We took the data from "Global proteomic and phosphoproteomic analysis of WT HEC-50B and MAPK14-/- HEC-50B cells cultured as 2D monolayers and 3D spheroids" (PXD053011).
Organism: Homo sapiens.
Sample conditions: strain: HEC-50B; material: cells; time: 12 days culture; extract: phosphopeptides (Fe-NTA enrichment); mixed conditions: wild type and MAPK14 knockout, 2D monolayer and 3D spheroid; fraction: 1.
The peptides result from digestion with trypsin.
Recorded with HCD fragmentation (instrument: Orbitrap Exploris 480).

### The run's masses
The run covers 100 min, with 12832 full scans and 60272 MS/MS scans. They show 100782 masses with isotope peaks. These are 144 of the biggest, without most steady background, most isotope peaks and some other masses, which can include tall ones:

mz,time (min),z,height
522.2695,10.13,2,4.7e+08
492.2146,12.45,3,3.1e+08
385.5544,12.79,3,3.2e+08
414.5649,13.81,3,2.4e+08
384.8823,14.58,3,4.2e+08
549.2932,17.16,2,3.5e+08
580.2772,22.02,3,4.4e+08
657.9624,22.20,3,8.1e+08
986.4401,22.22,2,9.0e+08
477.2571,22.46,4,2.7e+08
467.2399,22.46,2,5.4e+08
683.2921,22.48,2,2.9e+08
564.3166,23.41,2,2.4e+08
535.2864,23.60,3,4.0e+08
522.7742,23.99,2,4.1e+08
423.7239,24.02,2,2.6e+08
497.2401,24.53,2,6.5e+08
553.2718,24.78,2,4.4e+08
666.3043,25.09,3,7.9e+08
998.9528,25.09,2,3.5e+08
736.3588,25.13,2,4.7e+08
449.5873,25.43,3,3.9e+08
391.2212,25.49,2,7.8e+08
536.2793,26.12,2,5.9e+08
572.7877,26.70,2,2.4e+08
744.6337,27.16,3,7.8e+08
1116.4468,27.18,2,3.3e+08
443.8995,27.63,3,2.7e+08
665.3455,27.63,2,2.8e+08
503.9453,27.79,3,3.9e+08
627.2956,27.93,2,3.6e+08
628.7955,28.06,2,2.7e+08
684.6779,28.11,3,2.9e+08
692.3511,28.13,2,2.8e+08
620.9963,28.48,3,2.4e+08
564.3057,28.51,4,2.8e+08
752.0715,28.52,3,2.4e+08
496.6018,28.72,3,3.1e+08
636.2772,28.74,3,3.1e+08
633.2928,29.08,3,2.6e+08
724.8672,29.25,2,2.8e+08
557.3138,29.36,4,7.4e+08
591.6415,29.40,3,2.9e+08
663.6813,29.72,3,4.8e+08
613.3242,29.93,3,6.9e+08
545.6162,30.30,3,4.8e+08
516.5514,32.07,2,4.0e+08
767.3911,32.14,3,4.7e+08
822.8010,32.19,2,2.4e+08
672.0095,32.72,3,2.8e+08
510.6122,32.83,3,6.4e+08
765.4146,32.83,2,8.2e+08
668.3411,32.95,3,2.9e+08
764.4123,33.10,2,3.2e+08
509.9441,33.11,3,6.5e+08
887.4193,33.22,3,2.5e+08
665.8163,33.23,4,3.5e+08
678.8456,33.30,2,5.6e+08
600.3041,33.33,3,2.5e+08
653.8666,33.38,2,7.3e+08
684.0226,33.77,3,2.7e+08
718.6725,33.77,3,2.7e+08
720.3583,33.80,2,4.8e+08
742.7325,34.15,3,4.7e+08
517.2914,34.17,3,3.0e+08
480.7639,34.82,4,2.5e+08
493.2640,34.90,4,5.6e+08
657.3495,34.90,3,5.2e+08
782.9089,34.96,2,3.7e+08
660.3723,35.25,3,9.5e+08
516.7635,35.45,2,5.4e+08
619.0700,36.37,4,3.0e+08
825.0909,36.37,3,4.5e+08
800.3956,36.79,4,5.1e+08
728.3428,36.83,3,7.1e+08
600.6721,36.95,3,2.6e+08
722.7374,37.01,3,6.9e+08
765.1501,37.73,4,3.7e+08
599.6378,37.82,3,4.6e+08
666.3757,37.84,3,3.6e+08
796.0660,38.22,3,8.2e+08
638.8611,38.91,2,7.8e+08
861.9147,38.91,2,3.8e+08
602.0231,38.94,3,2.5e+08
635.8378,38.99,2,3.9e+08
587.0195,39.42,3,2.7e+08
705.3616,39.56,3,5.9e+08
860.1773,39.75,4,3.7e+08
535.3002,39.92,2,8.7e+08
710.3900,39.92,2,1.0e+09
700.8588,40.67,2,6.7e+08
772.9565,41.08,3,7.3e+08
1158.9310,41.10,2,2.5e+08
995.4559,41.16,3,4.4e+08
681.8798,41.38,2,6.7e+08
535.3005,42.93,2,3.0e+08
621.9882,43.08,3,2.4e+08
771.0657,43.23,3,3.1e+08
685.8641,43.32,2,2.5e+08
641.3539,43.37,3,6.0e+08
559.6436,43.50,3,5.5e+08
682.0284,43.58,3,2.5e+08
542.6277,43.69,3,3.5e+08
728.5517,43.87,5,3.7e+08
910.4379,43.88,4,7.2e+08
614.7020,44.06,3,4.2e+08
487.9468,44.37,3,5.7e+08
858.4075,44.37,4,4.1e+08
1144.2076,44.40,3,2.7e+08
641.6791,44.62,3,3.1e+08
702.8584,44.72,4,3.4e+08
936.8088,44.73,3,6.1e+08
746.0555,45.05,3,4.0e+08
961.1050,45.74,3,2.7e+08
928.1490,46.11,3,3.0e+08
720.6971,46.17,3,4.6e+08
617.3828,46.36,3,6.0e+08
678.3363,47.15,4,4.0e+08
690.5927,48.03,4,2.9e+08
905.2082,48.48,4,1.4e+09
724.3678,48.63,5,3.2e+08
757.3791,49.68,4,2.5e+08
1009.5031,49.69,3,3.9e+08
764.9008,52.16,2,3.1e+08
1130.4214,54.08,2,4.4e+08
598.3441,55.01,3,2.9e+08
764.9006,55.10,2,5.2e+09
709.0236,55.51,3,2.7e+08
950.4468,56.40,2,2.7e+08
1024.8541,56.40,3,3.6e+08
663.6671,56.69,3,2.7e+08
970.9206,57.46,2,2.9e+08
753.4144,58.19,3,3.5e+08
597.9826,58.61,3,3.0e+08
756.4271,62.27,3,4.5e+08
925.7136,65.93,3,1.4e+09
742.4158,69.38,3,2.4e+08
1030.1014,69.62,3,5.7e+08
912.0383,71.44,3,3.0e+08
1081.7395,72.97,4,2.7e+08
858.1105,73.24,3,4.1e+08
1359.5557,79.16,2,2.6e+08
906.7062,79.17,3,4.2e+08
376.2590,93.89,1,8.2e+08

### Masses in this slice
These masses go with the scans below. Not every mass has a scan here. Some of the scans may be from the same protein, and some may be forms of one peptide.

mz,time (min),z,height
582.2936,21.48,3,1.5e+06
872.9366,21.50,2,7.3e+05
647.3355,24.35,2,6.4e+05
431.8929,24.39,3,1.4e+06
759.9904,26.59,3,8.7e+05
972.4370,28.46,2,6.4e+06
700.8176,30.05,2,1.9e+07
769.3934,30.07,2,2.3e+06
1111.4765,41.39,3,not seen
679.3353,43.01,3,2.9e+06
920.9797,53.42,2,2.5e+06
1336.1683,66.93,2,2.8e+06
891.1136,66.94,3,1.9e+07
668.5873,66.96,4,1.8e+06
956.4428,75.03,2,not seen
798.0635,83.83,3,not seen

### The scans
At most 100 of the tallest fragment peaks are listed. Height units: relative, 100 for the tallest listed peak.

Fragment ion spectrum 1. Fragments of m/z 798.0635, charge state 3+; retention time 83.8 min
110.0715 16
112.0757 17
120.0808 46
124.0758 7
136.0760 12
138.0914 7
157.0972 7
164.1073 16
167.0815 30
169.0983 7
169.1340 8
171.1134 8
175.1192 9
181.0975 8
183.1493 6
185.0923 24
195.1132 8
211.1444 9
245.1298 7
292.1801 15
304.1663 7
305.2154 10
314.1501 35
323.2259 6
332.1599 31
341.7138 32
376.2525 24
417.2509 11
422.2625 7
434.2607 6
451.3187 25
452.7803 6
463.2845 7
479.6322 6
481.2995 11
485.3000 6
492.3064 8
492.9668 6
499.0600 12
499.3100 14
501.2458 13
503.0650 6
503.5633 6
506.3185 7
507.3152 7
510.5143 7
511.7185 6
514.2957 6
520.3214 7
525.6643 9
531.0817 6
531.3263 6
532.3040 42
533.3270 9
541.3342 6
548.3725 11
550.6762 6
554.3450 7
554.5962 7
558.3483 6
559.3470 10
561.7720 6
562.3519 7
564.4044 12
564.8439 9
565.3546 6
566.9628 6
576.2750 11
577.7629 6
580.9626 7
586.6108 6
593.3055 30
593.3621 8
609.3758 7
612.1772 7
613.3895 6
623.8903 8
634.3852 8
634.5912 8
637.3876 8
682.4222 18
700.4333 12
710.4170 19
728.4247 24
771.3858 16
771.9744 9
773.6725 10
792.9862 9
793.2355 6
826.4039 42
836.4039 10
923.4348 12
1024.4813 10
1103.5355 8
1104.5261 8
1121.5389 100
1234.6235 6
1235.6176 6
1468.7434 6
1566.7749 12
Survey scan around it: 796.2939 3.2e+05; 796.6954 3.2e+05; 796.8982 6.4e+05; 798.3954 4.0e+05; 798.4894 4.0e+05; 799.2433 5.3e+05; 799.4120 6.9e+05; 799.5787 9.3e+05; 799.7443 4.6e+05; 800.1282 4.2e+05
Assigned peaks: [(175.1192, "y1"), (593.3055, "y5"), (836.4039, "y7"), (923.4348, "y8"), (1024.4813, "y9"), (1121.5389, "y10"), (1234.6235, "y11"), (376.2525, "b1"), (463.2845, "b2"), (826.4039, "b5"), (1468.7434, "b11"), (332.1599, "y3-17"), (576.2750, "y5-17"), (1103.5355, "y10-18"), (532.3040, "b3-98"), (728.4247, "b5-98"), (120.0808, "Imm-F"), (305.2154, "cleaved tag"), (1235.6176, "y11+i")]
Peptide: (tmtpro)-ASS(ph)PVPSFLPTSGWPFSSR with an M+1 precursor, probability 98%
Source protein: Zinc finger and BTB domain-containing protein 46 (ZBTB46, Q86UZ6)

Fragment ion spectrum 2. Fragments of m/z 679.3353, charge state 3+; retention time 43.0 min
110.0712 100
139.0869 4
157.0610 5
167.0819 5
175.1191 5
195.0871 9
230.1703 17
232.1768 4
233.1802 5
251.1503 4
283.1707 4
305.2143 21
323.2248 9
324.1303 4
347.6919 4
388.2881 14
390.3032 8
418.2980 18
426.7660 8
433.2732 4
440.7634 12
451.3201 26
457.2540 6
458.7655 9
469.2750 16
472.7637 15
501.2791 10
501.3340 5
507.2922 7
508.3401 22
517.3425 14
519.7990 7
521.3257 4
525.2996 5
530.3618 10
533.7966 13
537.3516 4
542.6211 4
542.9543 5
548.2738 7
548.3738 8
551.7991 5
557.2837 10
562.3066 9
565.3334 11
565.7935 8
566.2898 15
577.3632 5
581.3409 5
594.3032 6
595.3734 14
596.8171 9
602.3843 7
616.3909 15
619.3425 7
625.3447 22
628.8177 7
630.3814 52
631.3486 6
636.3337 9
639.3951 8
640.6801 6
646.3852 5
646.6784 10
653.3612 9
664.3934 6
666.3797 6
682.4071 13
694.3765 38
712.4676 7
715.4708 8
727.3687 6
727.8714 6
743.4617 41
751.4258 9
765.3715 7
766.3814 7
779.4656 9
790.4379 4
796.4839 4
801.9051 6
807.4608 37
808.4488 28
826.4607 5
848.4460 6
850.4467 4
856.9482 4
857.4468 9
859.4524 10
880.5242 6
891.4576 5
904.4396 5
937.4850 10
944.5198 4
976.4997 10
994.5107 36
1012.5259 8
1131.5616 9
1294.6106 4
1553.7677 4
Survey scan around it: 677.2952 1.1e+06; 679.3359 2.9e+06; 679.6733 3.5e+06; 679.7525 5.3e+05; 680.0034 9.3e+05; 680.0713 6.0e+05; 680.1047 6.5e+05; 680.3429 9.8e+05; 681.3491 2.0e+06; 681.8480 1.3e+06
Assigned peaks: [(451.3201, "y1"), (508.3401, "y2"), (595.3734, "y3"), (682.4071, "y4"), (418.2980, "b1"), (565.3334, "b2"), (694.3765, "b3"), (807.4608, "b4"), (944.5198, "b5"), (472.7637, "b5(2+)"), (501.2791, "b6(2+)"), (565.7935, "b7(2+)"), (594.3032, "b8(2+)"), (577.3632, "y3-18"), (664.3934, "y4-18"), (751.4258, "y5-98"), (808.4488, "y6-98"), (937.4850, "y7-98"), (994.5107, "y8-98"), (1131.5616, "y9-98"), (566.2898, "y9-98(2+)"), (501.3340, "b2-64"), (630.3814, "b3-64"), (743.4617, "b4-64"), (880.5242, "b5-64"), (628.8177, "b9-98(2+)"), (390.3032, "a1"), (666.3797, "a3"), (779.4656, "a4"), (646.6784, "precursor-98(3+)"), (195.0871, "internal HG"), (251.1503, "internal LH"), (324.1303, "internal HGE"), (110.0712, "Imm-H"), (305.2143, "cleaved tag")]
Peptide: (tmtpro)-LM(ox)ELHGEGS(ph)SSGK(tmtpro), probability 90%
Source protein: Small ribosomal subunit protein eS1 (RPS3A, P61247)

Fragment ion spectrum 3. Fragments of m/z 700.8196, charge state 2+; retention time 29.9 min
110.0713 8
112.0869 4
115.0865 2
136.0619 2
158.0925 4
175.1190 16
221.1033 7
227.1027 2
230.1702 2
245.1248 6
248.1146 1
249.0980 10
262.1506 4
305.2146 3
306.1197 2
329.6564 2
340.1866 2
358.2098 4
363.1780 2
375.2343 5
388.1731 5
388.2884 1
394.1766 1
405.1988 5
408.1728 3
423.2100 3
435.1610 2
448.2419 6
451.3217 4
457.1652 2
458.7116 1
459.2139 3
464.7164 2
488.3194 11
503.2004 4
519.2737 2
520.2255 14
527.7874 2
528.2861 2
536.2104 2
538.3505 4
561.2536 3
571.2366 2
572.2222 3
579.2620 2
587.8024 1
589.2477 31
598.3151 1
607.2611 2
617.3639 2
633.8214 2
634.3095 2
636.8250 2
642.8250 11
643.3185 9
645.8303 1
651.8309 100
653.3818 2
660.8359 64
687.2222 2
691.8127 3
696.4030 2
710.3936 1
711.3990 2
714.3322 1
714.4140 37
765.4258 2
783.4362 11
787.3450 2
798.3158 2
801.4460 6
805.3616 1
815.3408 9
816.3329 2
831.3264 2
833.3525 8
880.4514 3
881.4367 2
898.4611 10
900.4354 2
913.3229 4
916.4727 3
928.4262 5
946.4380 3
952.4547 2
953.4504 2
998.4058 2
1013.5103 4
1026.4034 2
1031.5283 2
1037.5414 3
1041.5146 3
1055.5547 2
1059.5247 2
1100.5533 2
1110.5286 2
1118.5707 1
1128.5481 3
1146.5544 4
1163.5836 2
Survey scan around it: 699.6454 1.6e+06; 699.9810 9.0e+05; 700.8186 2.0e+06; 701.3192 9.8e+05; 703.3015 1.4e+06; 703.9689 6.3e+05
Assigned peaks: [(175.1190, "y1"), (262.1506, "y2"), (375.2343, "y3"), (488.3194, "y4"), (913.3229, "b4"), (1026.4034, "b5"), (158.0925, "y1-17"), (245.1248, "y2-17"), (358.2098, "y3-17"), (815.3408, "b4-98"), (928.4262, "b5-98"), (1041.5146, "b6-98"), (1128.5481, "b7-98"), (998.4058, "a5"), (651.8309, "precursor-98(2+)"), (691.8127, "precursor-18(2+)"), (112.0869, "Imm-R-17"), (305.2146, "cleaved tag")]
Peptide: (tmtpro)-T(ph)MT(ph)DILSR, probability 90%
Source protein: Kynurenine/alpha-aminoadipate aminotransferase, mitochondrial (AADAT, Q8N5Z0)

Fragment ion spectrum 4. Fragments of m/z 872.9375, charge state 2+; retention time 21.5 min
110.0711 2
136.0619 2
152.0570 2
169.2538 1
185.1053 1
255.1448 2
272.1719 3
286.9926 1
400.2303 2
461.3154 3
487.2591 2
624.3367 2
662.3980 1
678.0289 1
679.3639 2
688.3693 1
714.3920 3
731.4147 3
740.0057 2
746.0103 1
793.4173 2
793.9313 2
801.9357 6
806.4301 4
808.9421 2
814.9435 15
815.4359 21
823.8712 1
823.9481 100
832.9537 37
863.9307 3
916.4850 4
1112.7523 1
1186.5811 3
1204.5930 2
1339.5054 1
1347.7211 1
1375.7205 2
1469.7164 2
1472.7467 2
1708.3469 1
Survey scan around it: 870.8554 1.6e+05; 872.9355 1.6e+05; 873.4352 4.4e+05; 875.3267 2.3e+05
Assigned peaks: [(272.1719, "y2"), (400.2303, "y3"), (487.2591, "y4"), (714.3920, "y6"), (815.4359, "y7"), (916.4850, "y8"), (461.3154, "b1"), (255.1448, "y2-17"), (1186.5811, "y11-98"), (731.4147, "b4-98"), (624.3367, "b9-98(2+)"), (1375.7205, "b10-98"), (688.3693, "b10-98(2+)"), (823.9481, "precursor-98(2+)"), (863.9307, "precursor-18(2+)")]
Peptide: (tmtpro)-RSNS(ph)TTQVSQPR, probability 85%; (tmtpro)-RS(ph)NSTTQVSQPR, probability 15%
Localization is not certain.
Source protein: Isoform 2 of Centrosomal protein of 131 kDa (CEP131, Q9UPN4-2) (or a close relative)

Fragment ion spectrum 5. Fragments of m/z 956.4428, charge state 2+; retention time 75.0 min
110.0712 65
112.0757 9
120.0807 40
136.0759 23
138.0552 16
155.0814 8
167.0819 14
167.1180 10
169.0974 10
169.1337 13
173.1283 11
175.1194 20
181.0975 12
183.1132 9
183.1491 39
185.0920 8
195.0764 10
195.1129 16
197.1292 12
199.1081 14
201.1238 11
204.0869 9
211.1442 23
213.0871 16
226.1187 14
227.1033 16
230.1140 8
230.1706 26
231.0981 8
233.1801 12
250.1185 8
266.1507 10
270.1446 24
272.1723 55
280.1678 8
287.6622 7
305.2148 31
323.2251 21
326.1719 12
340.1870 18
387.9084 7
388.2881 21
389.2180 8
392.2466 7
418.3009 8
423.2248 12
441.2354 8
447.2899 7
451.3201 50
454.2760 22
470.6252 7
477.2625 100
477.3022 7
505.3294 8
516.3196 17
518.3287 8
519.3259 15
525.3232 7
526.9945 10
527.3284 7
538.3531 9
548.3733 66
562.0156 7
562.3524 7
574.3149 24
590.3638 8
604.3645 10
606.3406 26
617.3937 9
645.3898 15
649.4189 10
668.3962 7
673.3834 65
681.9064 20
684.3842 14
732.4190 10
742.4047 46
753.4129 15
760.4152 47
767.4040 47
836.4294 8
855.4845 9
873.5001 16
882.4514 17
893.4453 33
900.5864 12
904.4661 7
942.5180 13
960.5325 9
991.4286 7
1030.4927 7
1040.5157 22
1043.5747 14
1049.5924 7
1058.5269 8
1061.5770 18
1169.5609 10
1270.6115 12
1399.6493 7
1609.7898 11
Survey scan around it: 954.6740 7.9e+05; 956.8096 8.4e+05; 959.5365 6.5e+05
Assigned peaks: [(451.3201, "y1"), (645.3898, "y3"), (760.4152, "y4"), (873.5001, "y5"), (1040.5157, "y6"), (1169.5609, "y7"), (742.4047, "y4-18"), (855.4845, "y5-18"), (942.5180, "y6-98"), (110.0712, "Imm-H"), (305.2148, "cleaved tag")]
Peptide: (tmtpro)-EQT(ph)ES(ph)IDHGK(tmtpro), probability 35%
Source protein: Protein piccolo (PCLO, Q9Y6V0), if the peptide is right

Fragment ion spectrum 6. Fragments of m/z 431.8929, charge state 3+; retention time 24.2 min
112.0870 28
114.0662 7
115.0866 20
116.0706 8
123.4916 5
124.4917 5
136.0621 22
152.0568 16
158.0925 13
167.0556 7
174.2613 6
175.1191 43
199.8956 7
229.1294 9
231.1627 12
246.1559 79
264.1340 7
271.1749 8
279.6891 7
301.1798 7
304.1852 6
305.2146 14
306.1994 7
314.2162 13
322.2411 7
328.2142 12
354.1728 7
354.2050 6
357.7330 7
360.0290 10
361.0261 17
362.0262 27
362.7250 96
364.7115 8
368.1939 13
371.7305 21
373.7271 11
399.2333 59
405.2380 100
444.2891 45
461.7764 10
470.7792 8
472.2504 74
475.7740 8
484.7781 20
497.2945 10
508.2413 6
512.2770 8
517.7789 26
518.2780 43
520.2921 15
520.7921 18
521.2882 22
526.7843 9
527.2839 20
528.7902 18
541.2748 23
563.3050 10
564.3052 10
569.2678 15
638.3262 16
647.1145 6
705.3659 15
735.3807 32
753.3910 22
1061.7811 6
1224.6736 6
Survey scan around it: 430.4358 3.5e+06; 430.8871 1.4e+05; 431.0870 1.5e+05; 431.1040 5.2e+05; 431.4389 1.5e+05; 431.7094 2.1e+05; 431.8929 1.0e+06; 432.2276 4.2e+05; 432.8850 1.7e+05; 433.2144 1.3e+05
Assigned peaks: [(175.1191, "y1"), (246.1559, "y2"), (472.2504, "y4"), (231.1627, "b1(2+)"), (279.6891, "b2(2+)"), (328.2142, "b3(2+)"), (158.0925, "y1-17"), (229.1294, "y2-17"), (541.2748, "y5-98"), (638.3262, "y6-98"), (735.3807, "y7-98"), (368.1939, "y7-98(2+)"), (271.1749, "b2-17(2+)"), (362.7250, "b4-98(2+)"), (475.7740, "b6-98(2+)"), (399.2333, "precursor-98(3+)"), (112.0870, "Imm-R-17"), (305.2146, "cleaved tag")]
Peptide: (tmtpro)-RPPS(ph)PEAR, probability 90%
Source protein: Metaxin-1 (MTX1, Q13505)

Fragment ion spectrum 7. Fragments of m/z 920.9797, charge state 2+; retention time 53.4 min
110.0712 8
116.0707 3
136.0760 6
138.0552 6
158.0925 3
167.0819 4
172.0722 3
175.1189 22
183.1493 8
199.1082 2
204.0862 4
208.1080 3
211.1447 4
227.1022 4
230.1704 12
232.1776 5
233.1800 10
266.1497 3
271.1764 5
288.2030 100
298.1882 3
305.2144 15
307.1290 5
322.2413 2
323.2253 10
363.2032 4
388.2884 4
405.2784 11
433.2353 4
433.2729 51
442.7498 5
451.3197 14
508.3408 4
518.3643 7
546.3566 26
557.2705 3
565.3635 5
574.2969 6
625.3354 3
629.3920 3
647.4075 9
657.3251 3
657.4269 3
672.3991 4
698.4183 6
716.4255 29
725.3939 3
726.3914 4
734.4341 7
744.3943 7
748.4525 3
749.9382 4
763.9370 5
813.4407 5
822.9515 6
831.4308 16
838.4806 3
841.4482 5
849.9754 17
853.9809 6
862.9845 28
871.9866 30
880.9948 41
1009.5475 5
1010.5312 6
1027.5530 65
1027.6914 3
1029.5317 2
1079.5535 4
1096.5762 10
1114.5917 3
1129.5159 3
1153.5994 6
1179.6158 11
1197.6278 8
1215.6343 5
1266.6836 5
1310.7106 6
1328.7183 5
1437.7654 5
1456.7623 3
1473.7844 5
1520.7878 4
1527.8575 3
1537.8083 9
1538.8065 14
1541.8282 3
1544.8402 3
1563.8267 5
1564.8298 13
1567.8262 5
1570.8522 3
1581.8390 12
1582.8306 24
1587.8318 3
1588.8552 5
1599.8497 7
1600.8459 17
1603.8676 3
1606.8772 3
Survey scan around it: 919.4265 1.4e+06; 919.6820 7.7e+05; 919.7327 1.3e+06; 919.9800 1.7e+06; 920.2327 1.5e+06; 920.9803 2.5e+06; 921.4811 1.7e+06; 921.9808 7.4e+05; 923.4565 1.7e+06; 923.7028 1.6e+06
Assigned peaks: [(175.1189, "y1"), (288.2030, "y2"), (574.2969, "y5"), (744.3943, "y7"), (831.4308, "y8"), (1027.5530, "y10"), (433.2729, "b1"), (546.3566, "b2"), (647.4075, "b3"), (1010.5312, "b6"), (158.0925, "y1-17"), (271.1764, "y2-17"), (557.2705, "y5-17"), (726.3914, "y7-18"), (1009.5475, "y10-18"), (1096.5762, "y11-98"), (1197.6278, "y12-98"), (1310.7106, "y13-98"), (629.3920, "b3-18"), (716.4255, "b4-98"), (1079.5535, "b7-18"), (405.2784, "a1"), (518.3643, "a2"), (871.9866, "precursor-98(2+)"), (172.0722, "internal NG"), (305.2144, "cleaved tag")]
Peptide: (tmtpro)-QITS(ph)PVSGINGDIR, probability 99%
Source protein: Hepatocyte nuclear factor 4-alpha (HNF4A, P41235)

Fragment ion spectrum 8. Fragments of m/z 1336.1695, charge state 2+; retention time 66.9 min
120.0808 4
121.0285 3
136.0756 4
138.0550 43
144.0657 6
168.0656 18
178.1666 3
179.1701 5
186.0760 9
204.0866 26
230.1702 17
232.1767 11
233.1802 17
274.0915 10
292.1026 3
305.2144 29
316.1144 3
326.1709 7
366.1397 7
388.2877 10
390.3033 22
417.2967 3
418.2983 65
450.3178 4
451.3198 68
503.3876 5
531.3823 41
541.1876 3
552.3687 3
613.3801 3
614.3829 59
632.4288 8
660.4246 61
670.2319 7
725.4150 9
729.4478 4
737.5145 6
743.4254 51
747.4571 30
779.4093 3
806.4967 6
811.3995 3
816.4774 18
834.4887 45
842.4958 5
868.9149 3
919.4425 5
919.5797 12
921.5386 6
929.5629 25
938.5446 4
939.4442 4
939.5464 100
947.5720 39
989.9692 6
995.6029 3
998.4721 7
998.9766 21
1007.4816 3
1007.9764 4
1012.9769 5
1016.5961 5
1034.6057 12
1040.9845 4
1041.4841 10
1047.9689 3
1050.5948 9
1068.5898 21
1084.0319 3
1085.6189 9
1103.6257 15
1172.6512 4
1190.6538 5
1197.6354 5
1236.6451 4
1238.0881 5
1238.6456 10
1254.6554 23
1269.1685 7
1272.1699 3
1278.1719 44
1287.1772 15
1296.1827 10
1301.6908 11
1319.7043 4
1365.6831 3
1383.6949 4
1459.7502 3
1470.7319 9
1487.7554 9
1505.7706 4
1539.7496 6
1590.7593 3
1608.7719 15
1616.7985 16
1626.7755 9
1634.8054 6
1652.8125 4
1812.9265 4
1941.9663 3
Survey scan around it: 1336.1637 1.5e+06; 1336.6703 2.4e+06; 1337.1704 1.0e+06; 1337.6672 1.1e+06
Assigned peaks: [(451.3198, "y1"), (614.3829, "y2"), (743.4254, "y3"), (842.4958, "y4"), (939.5464, "y5"), (1068.5898, "y6"), (1197.6354, "y7"), (1254.6554, "y8"), (1383.6949, "y9"), (1470.7319, "y10"), (418.2983, "b1"), (531.3823, "b2"), (660.4246, "b3"), (747.4571, "b4"), (834.4887, "b5"), (947.5720, "b6"), (1034.6057, "b7"), (725.4150, "y3-18"), (921.5386, "y5-18"), (1236.6451, "y8-18"), (1365.6831, "y9-18"), (1539.7496, "y11-98"), (1626.7755, "y12-98"), (729.4478, "b4-18"), (816.4774, "b5-18"), (929.5629, "b6-18"), (1016.5961, "b7-18"), (1103.6257, "b8-98"), (1190.6538, "b9-98"), (1319.7043, "b10-98"), (1505.7706, "b12-98"), (1634.8054, "b13-98"), (390.3033, "a1"), (503.3876, "a2"), (632.4288, "a3"), (806.4967, "a5"), (919.5797, "a6"), (1287.1772, "precursor-98(2+)"), (316.1144, "internal EGE"), (326.1709, "internal EPV"), (136.0756, "Imm-Y"), (305.2144, "cleaved tag")]
Peptide: (tmtpro)-LLESSLSS(ph)SEGEEPVEYK(tmtpro), probability 95%
Source protein: Integrin alpha-5 (ITGA5, P08648)

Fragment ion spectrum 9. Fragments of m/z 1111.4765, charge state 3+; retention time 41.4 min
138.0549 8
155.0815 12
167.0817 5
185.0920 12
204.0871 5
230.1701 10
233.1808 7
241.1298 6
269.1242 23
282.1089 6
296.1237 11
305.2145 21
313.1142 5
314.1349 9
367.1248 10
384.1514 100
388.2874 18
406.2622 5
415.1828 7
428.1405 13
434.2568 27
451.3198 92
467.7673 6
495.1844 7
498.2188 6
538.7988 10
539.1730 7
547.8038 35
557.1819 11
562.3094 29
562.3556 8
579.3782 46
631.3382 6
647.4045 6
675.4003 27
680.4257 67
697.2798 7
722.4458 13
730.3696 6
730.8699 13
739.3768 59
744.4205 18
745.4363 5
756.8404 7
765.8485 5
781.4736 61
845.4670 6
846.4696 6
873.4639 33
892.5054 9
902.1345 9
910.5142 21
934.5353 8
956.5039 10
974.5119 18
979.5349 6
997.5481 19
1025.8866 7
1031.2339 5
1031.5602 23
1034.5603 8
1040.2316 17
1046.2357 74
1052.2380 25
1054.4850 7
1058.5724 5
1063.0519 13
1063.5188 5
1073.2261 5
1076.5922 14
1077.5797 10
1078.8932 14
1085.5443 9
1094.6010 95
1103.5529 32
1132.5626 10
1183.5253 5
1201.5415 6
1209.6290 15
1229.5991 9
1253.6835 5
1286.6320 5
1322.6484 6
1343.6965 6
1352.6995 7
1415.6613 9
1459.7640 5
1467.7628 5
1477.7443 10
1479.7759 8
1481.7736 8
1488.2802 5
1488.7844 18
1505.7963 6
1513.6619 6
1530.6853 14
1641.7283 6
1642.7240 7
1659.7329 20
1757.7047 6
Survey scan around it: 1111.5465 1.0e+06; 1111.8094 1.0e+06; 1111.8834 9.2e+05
Assigned peaks: [(451.3198, "y1"), (579.3782, "y2"), (680.4257, "y3"), (781.4736, "y4"), (910.5142, "y5"), (997.5481, "y6"), (1094.6010, "y7"), (547.8038, "y7(2+)"), (1209.6290, "y8"), (1477.7443, "y11"), (739.3768, "y11(2+)"), (434.2568, "b1"), (562.3094, "b2"), (675.4003, "b3"), (562.3556, "y2-17"), (892.5054, "y5-18"), (979.5349, "y6-18"), (1076.5922, "y7-18"), (1077.5797, "y7-17"), (538.7988, "y7-18(2+)"), (730.3696, "y11-18(2+)"), (730.8699, "y11-17(2+)"), (744.4205, "b4-98"), (873.4639, "b5-98"), (974.5119, "b6-98"), (1054.4850, "b6-18"), (1103.5529, "b7-98"), (1183.5253, "b7-18"), (1757.7047, "b13-98"), (406.2622, "a1"), (647.4045, "a3"), (155.0815, "internal PG"), (167.0817, "internal PS-18"), (185.0920, "internal PS"), (269.1242, "internal PGN"), (296.1237, "internal PSE-18"), (314.1349, "internal PSE"), (384.1514, "internal PGND"), (415.1828, "internal PSET"), (305.2145, "cleaved tag")]
Peptide: (tmtpro)-EQLS(ph)ETEGS(ph)GEDEPGNDPSETTQK(tmtpro), probability 95%
Source protein: Ubiquitin carboxyl-terminal hydrolase 4 (USP4, Q13107)

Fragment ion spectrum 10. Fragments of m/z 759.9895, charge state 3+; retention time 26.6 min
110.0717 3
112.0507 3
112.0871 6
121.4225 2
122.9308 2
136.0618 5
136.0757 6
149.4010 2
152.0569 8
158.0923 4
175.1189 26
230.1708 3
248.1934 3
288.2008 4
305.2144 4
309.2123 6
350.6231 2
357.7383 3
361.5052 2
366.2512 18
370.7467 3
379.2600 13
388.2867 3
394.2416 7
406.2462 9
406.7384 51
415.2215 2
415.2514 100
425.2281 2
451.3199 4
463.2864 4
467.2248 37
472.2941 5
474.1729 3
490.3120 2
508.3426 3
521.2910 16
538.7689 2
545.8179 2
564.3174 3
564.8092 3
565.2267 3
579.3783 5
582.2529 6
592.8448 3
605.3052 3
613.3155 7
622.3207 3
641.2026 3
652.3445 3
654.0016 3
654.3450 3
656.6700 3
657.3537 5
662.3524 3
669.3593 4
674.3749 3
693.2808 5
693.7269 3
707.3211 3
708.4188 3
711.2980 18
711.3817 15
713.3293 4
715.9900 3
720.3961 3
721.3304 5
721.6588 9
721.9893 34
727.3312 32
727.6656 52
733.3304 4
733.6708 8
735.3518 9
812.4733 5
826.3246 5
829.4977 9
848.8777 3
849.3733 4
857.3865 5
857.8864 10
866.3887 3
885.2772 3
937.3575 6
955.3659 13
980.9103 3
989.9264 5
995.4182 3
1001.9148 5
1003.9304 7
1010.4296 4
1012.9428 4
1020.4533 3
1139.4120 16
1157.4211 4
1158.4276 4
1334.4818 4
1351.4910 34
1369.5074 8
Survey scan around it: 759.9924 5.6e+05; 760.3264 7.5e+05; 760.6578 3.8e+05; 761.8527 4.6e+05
Assigned peaks: none
Peptide: no peptide assigned

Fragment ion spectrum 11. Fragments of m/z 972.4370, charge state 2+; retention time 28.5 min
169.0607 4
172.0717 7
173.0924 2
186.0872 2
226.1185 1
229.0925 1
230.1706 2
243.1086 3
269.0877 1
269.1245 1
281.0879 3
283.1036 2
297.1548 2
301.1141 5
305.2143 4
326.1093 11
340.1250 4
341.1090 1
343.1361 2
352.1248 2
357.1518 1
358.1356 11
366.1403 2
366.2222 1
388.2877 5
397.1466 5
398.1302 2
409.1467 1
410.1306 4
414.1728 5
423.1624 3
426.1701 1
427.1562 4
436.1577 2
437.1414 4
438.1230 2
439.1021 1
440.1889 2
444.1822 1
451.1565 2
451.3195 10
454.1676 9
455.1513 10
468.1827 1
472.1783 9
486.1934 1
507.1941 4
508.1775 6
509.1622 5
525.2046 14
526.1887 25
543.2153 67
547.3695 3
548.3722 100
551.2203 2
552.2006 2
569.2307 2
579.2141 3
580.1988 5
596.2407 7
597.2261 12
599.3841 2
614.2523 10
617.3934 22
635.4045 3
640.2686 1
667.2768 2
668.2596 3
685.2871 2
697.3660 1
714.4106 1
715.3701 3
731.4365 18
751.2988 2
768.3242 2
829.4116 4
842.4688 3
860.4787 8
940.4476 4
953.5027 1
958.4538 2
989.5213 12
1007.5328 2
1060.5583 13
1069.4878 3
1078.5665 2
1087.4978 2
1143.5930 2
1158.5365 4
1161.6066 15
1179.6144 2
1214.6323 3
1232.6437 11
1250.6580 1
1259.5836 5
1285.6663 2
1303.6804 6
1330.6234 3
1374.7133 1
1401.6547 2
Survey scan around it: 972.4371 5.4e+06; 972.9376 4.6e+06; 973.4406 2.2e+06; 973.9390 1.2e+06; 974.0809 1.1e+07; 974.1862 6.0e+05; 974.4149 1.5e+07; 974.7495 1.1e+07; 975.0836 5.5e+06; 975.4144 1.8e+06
Assigned peaks: [(451.3195, "y1"), (548.3722, "y2"), (715.3701, "y3"), (829.4116, "y4"), (958.4538, "y5"), (1087.4978, "y6"), (1158.5365, "y7"), (1259.5836, "y8"), (1330.6234, "y9"), (1401.6547, "y10"), (301.1141, "b3"), (358.1356, "b4"), (472.1783, "b5"), (543.2153, "b6"), (614.2523, "b7"), (685.2871, "b8"), (617.3934, "y3-98"), (697.3660, "y3-18"), (731.4365, "y4-98"), (860.4787, "y5-98"), (940.4476, "y5-18"), (989.5213, "y6-98"), (1069.4878, "y6-18"), (1060.5583, "y7-98"), (1161.6066, "y8-98"), (1232.6437, "y9-98"), (1303.6804, "y10-98"), (1374.7133, "y11-98"), (169.0607, "b2-18"), (283.1036, "b3-18"), (340.1250, "b4-18"), (341.1090, "b4-17"), (454.1676, "b5-18"), (455.1513, "b5-17"), (525.2046, "b6-18"), (526.1887, "b6-17"), (596.2407, "b7-18"), (597.2261, "b7-17"), (667.2768, "b8-18"), (668.2596, "b8-17"), (768.3242, "b9-18"), (444.1822, "a5"), (172.0717, "internal GN"), (173.0924, "internal AT"), (186.0872, "internal NA"), (229.0925, "internal GNG"), (243.1086, "internal GNA"), (343.1361, "internal GNGN"), (357.1518, "internal NGNA"), (305.2143, "cleaved tag")]
Peptide: (ac)-SGNGNAAATAEENS(ph)PK(tmtpro), probability 99%
Source protein: Porphobilinogen deaminase (HMBS, P08397)

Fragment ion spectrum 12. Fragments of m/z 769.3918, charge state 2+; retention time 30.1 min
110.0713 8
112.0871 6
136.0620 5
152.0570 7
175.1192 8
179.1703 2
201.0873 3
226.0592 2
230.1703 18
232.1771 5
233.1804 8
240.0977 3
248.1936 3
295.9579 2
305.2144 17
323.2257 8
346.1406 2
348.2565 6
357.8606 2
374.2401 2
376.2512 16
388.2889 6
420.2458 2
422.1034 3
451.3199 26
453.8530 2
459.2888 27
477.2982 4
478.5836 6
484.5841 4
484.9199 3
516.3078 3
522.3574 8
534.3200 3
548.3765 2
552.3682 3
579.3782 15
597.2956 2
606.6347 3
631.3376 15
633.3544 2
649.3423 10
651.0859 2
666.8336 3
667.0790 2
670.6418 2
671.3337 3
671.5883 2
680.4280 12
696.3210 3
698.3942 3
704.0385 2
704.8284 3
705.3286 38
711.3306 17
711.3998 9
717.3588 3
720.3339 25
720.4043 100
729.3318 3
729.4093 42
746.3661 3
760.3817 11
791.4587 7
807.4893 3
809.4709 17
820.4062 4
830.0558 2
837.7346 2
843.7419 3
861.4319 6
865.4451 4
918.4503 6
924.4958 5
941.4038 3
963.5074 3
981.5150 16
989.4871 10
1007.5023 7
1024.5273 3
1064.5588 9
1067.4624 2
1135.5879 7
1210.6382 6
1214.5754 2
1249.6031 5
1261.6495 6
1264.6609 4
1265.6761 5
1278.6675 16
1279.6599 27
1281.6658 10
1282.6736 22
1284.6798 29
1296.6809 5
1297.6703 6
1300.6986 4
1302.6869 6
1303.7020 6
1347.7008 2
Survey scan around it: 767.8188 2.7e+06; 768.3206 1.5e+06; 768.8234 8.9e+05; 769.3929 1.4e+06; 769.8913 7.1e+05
Assigned peaks: [(451.3199, "y1"), (522.3574, "y2"), (579.3782, "y3"), (680.4280, "y4"), (809.4709, "y5"), (924.4958, "y6"), (981.5150, "y7"), (376.2512, "b1"), (791.4587, "y5-18"), (963.5074, "y7-18"), (1064.5588, "y8-98"), (459.2888, "b2-98"), (516.3078, "b3-98"), (631.3376, "b4-98"), (861.4319, "b6-98"), (918.4503, "b7-98"), (989.4871, "b8-98"), (348.2565, "a1"), (720.4043, "precursor-98(2+)"), (760.3817, "precursor-18(2+)"), (305.2144, "cleaved tag")]
Peptide: (tmtpro)-AT(ph)GDETGAK(tmtpro), probability 99%
Source protein: Small ribosomal subunit protein eS1 (RPS3A, P61247)

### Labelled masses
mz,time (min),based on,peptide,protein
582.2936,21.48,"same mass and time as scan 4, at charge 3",(tmtpro)-RSNS(ph)TTQVSQPR (site uncertain),CEP131 (or a close relative)
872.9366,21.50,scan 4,(tmtpro)-RSNS(ph)TTQVSQPR (site uncertain),CEP131 (or a close relative)
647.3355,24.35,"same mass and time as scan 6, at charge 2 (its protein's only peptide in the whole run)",(tmtpro)-RPPS(ph)PEAR,MTX1 (rests on one peptide)
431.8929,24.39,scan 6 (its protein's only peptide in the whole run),(tmtpro)-RPPS(ph)PEAR,MTX1 (rests on one peptide)
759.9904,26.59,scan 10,unlabelled,-
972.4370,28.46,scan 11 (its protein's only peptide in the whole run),(ac)-SGNGNAAATAEENS(ph)PK(tmtpro),HMBS (rests on one peptide)
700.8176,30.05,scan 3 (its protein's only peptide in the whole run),(tmtpro)-T(ph)MT(ph)DILSR,AADAT (rests on one peptide)
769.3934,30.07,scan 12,(tmtpro)-AT(ph)GDETGAK(tmtpro),RPS3A
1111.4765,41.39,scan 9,(tmtpro)-EQLS(ph)ETEGS(ph)GEDEPGNDPSETTQK(tmtpro),USP4
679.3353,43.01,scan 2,(tmtpro)-LM(ox)ELHGEGS(ph)SSGK(tmtpro),RPS3A
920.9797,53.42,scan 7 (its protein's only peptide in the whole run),(tmtpro)-QITS(ph)PVSGINGDIR,HNF4A (rests on one peptide)
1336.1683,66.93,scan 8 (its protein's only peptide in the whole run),(tmtpro)-LLESSLSS(ph)SEGEEPVEYK(tmtpro),ITGA5 (rests on one peptide)
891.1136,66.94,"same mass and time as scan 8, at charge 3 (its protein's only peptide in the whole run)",(tmtpro)-LLESSLSS(ph)SEGEEPVEYK(tmtpro),ITGA5 (rests on one peptide)
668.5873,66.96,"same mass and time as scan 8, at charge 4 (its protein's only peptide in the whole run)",(tmtpro)-LLESSLSS(ph)SEGEEPVEYK(tmtpro),ITGA5 (rests on one peptide)
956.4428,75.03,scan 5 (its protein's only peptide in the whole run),(tmtpro)-EQT(ph)ES(ph)IDHGK(tmtpro) (only a guess),"PCLO, if the peptide is right (rests on one peptide)"
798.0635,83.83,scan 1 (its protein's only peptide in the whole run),(tmtpro)-ASS(ph)PVPSFLPTSGWPFSSR with an M+1 precursor,ZBTB46 (rests on one peptide)

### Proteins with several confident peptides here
- Scans 2 and 12: 2 peptides of Small ribosomal subunit protein eS1 (RPS3A, P61247). These scans cover residues 228-249 of its 264 residues.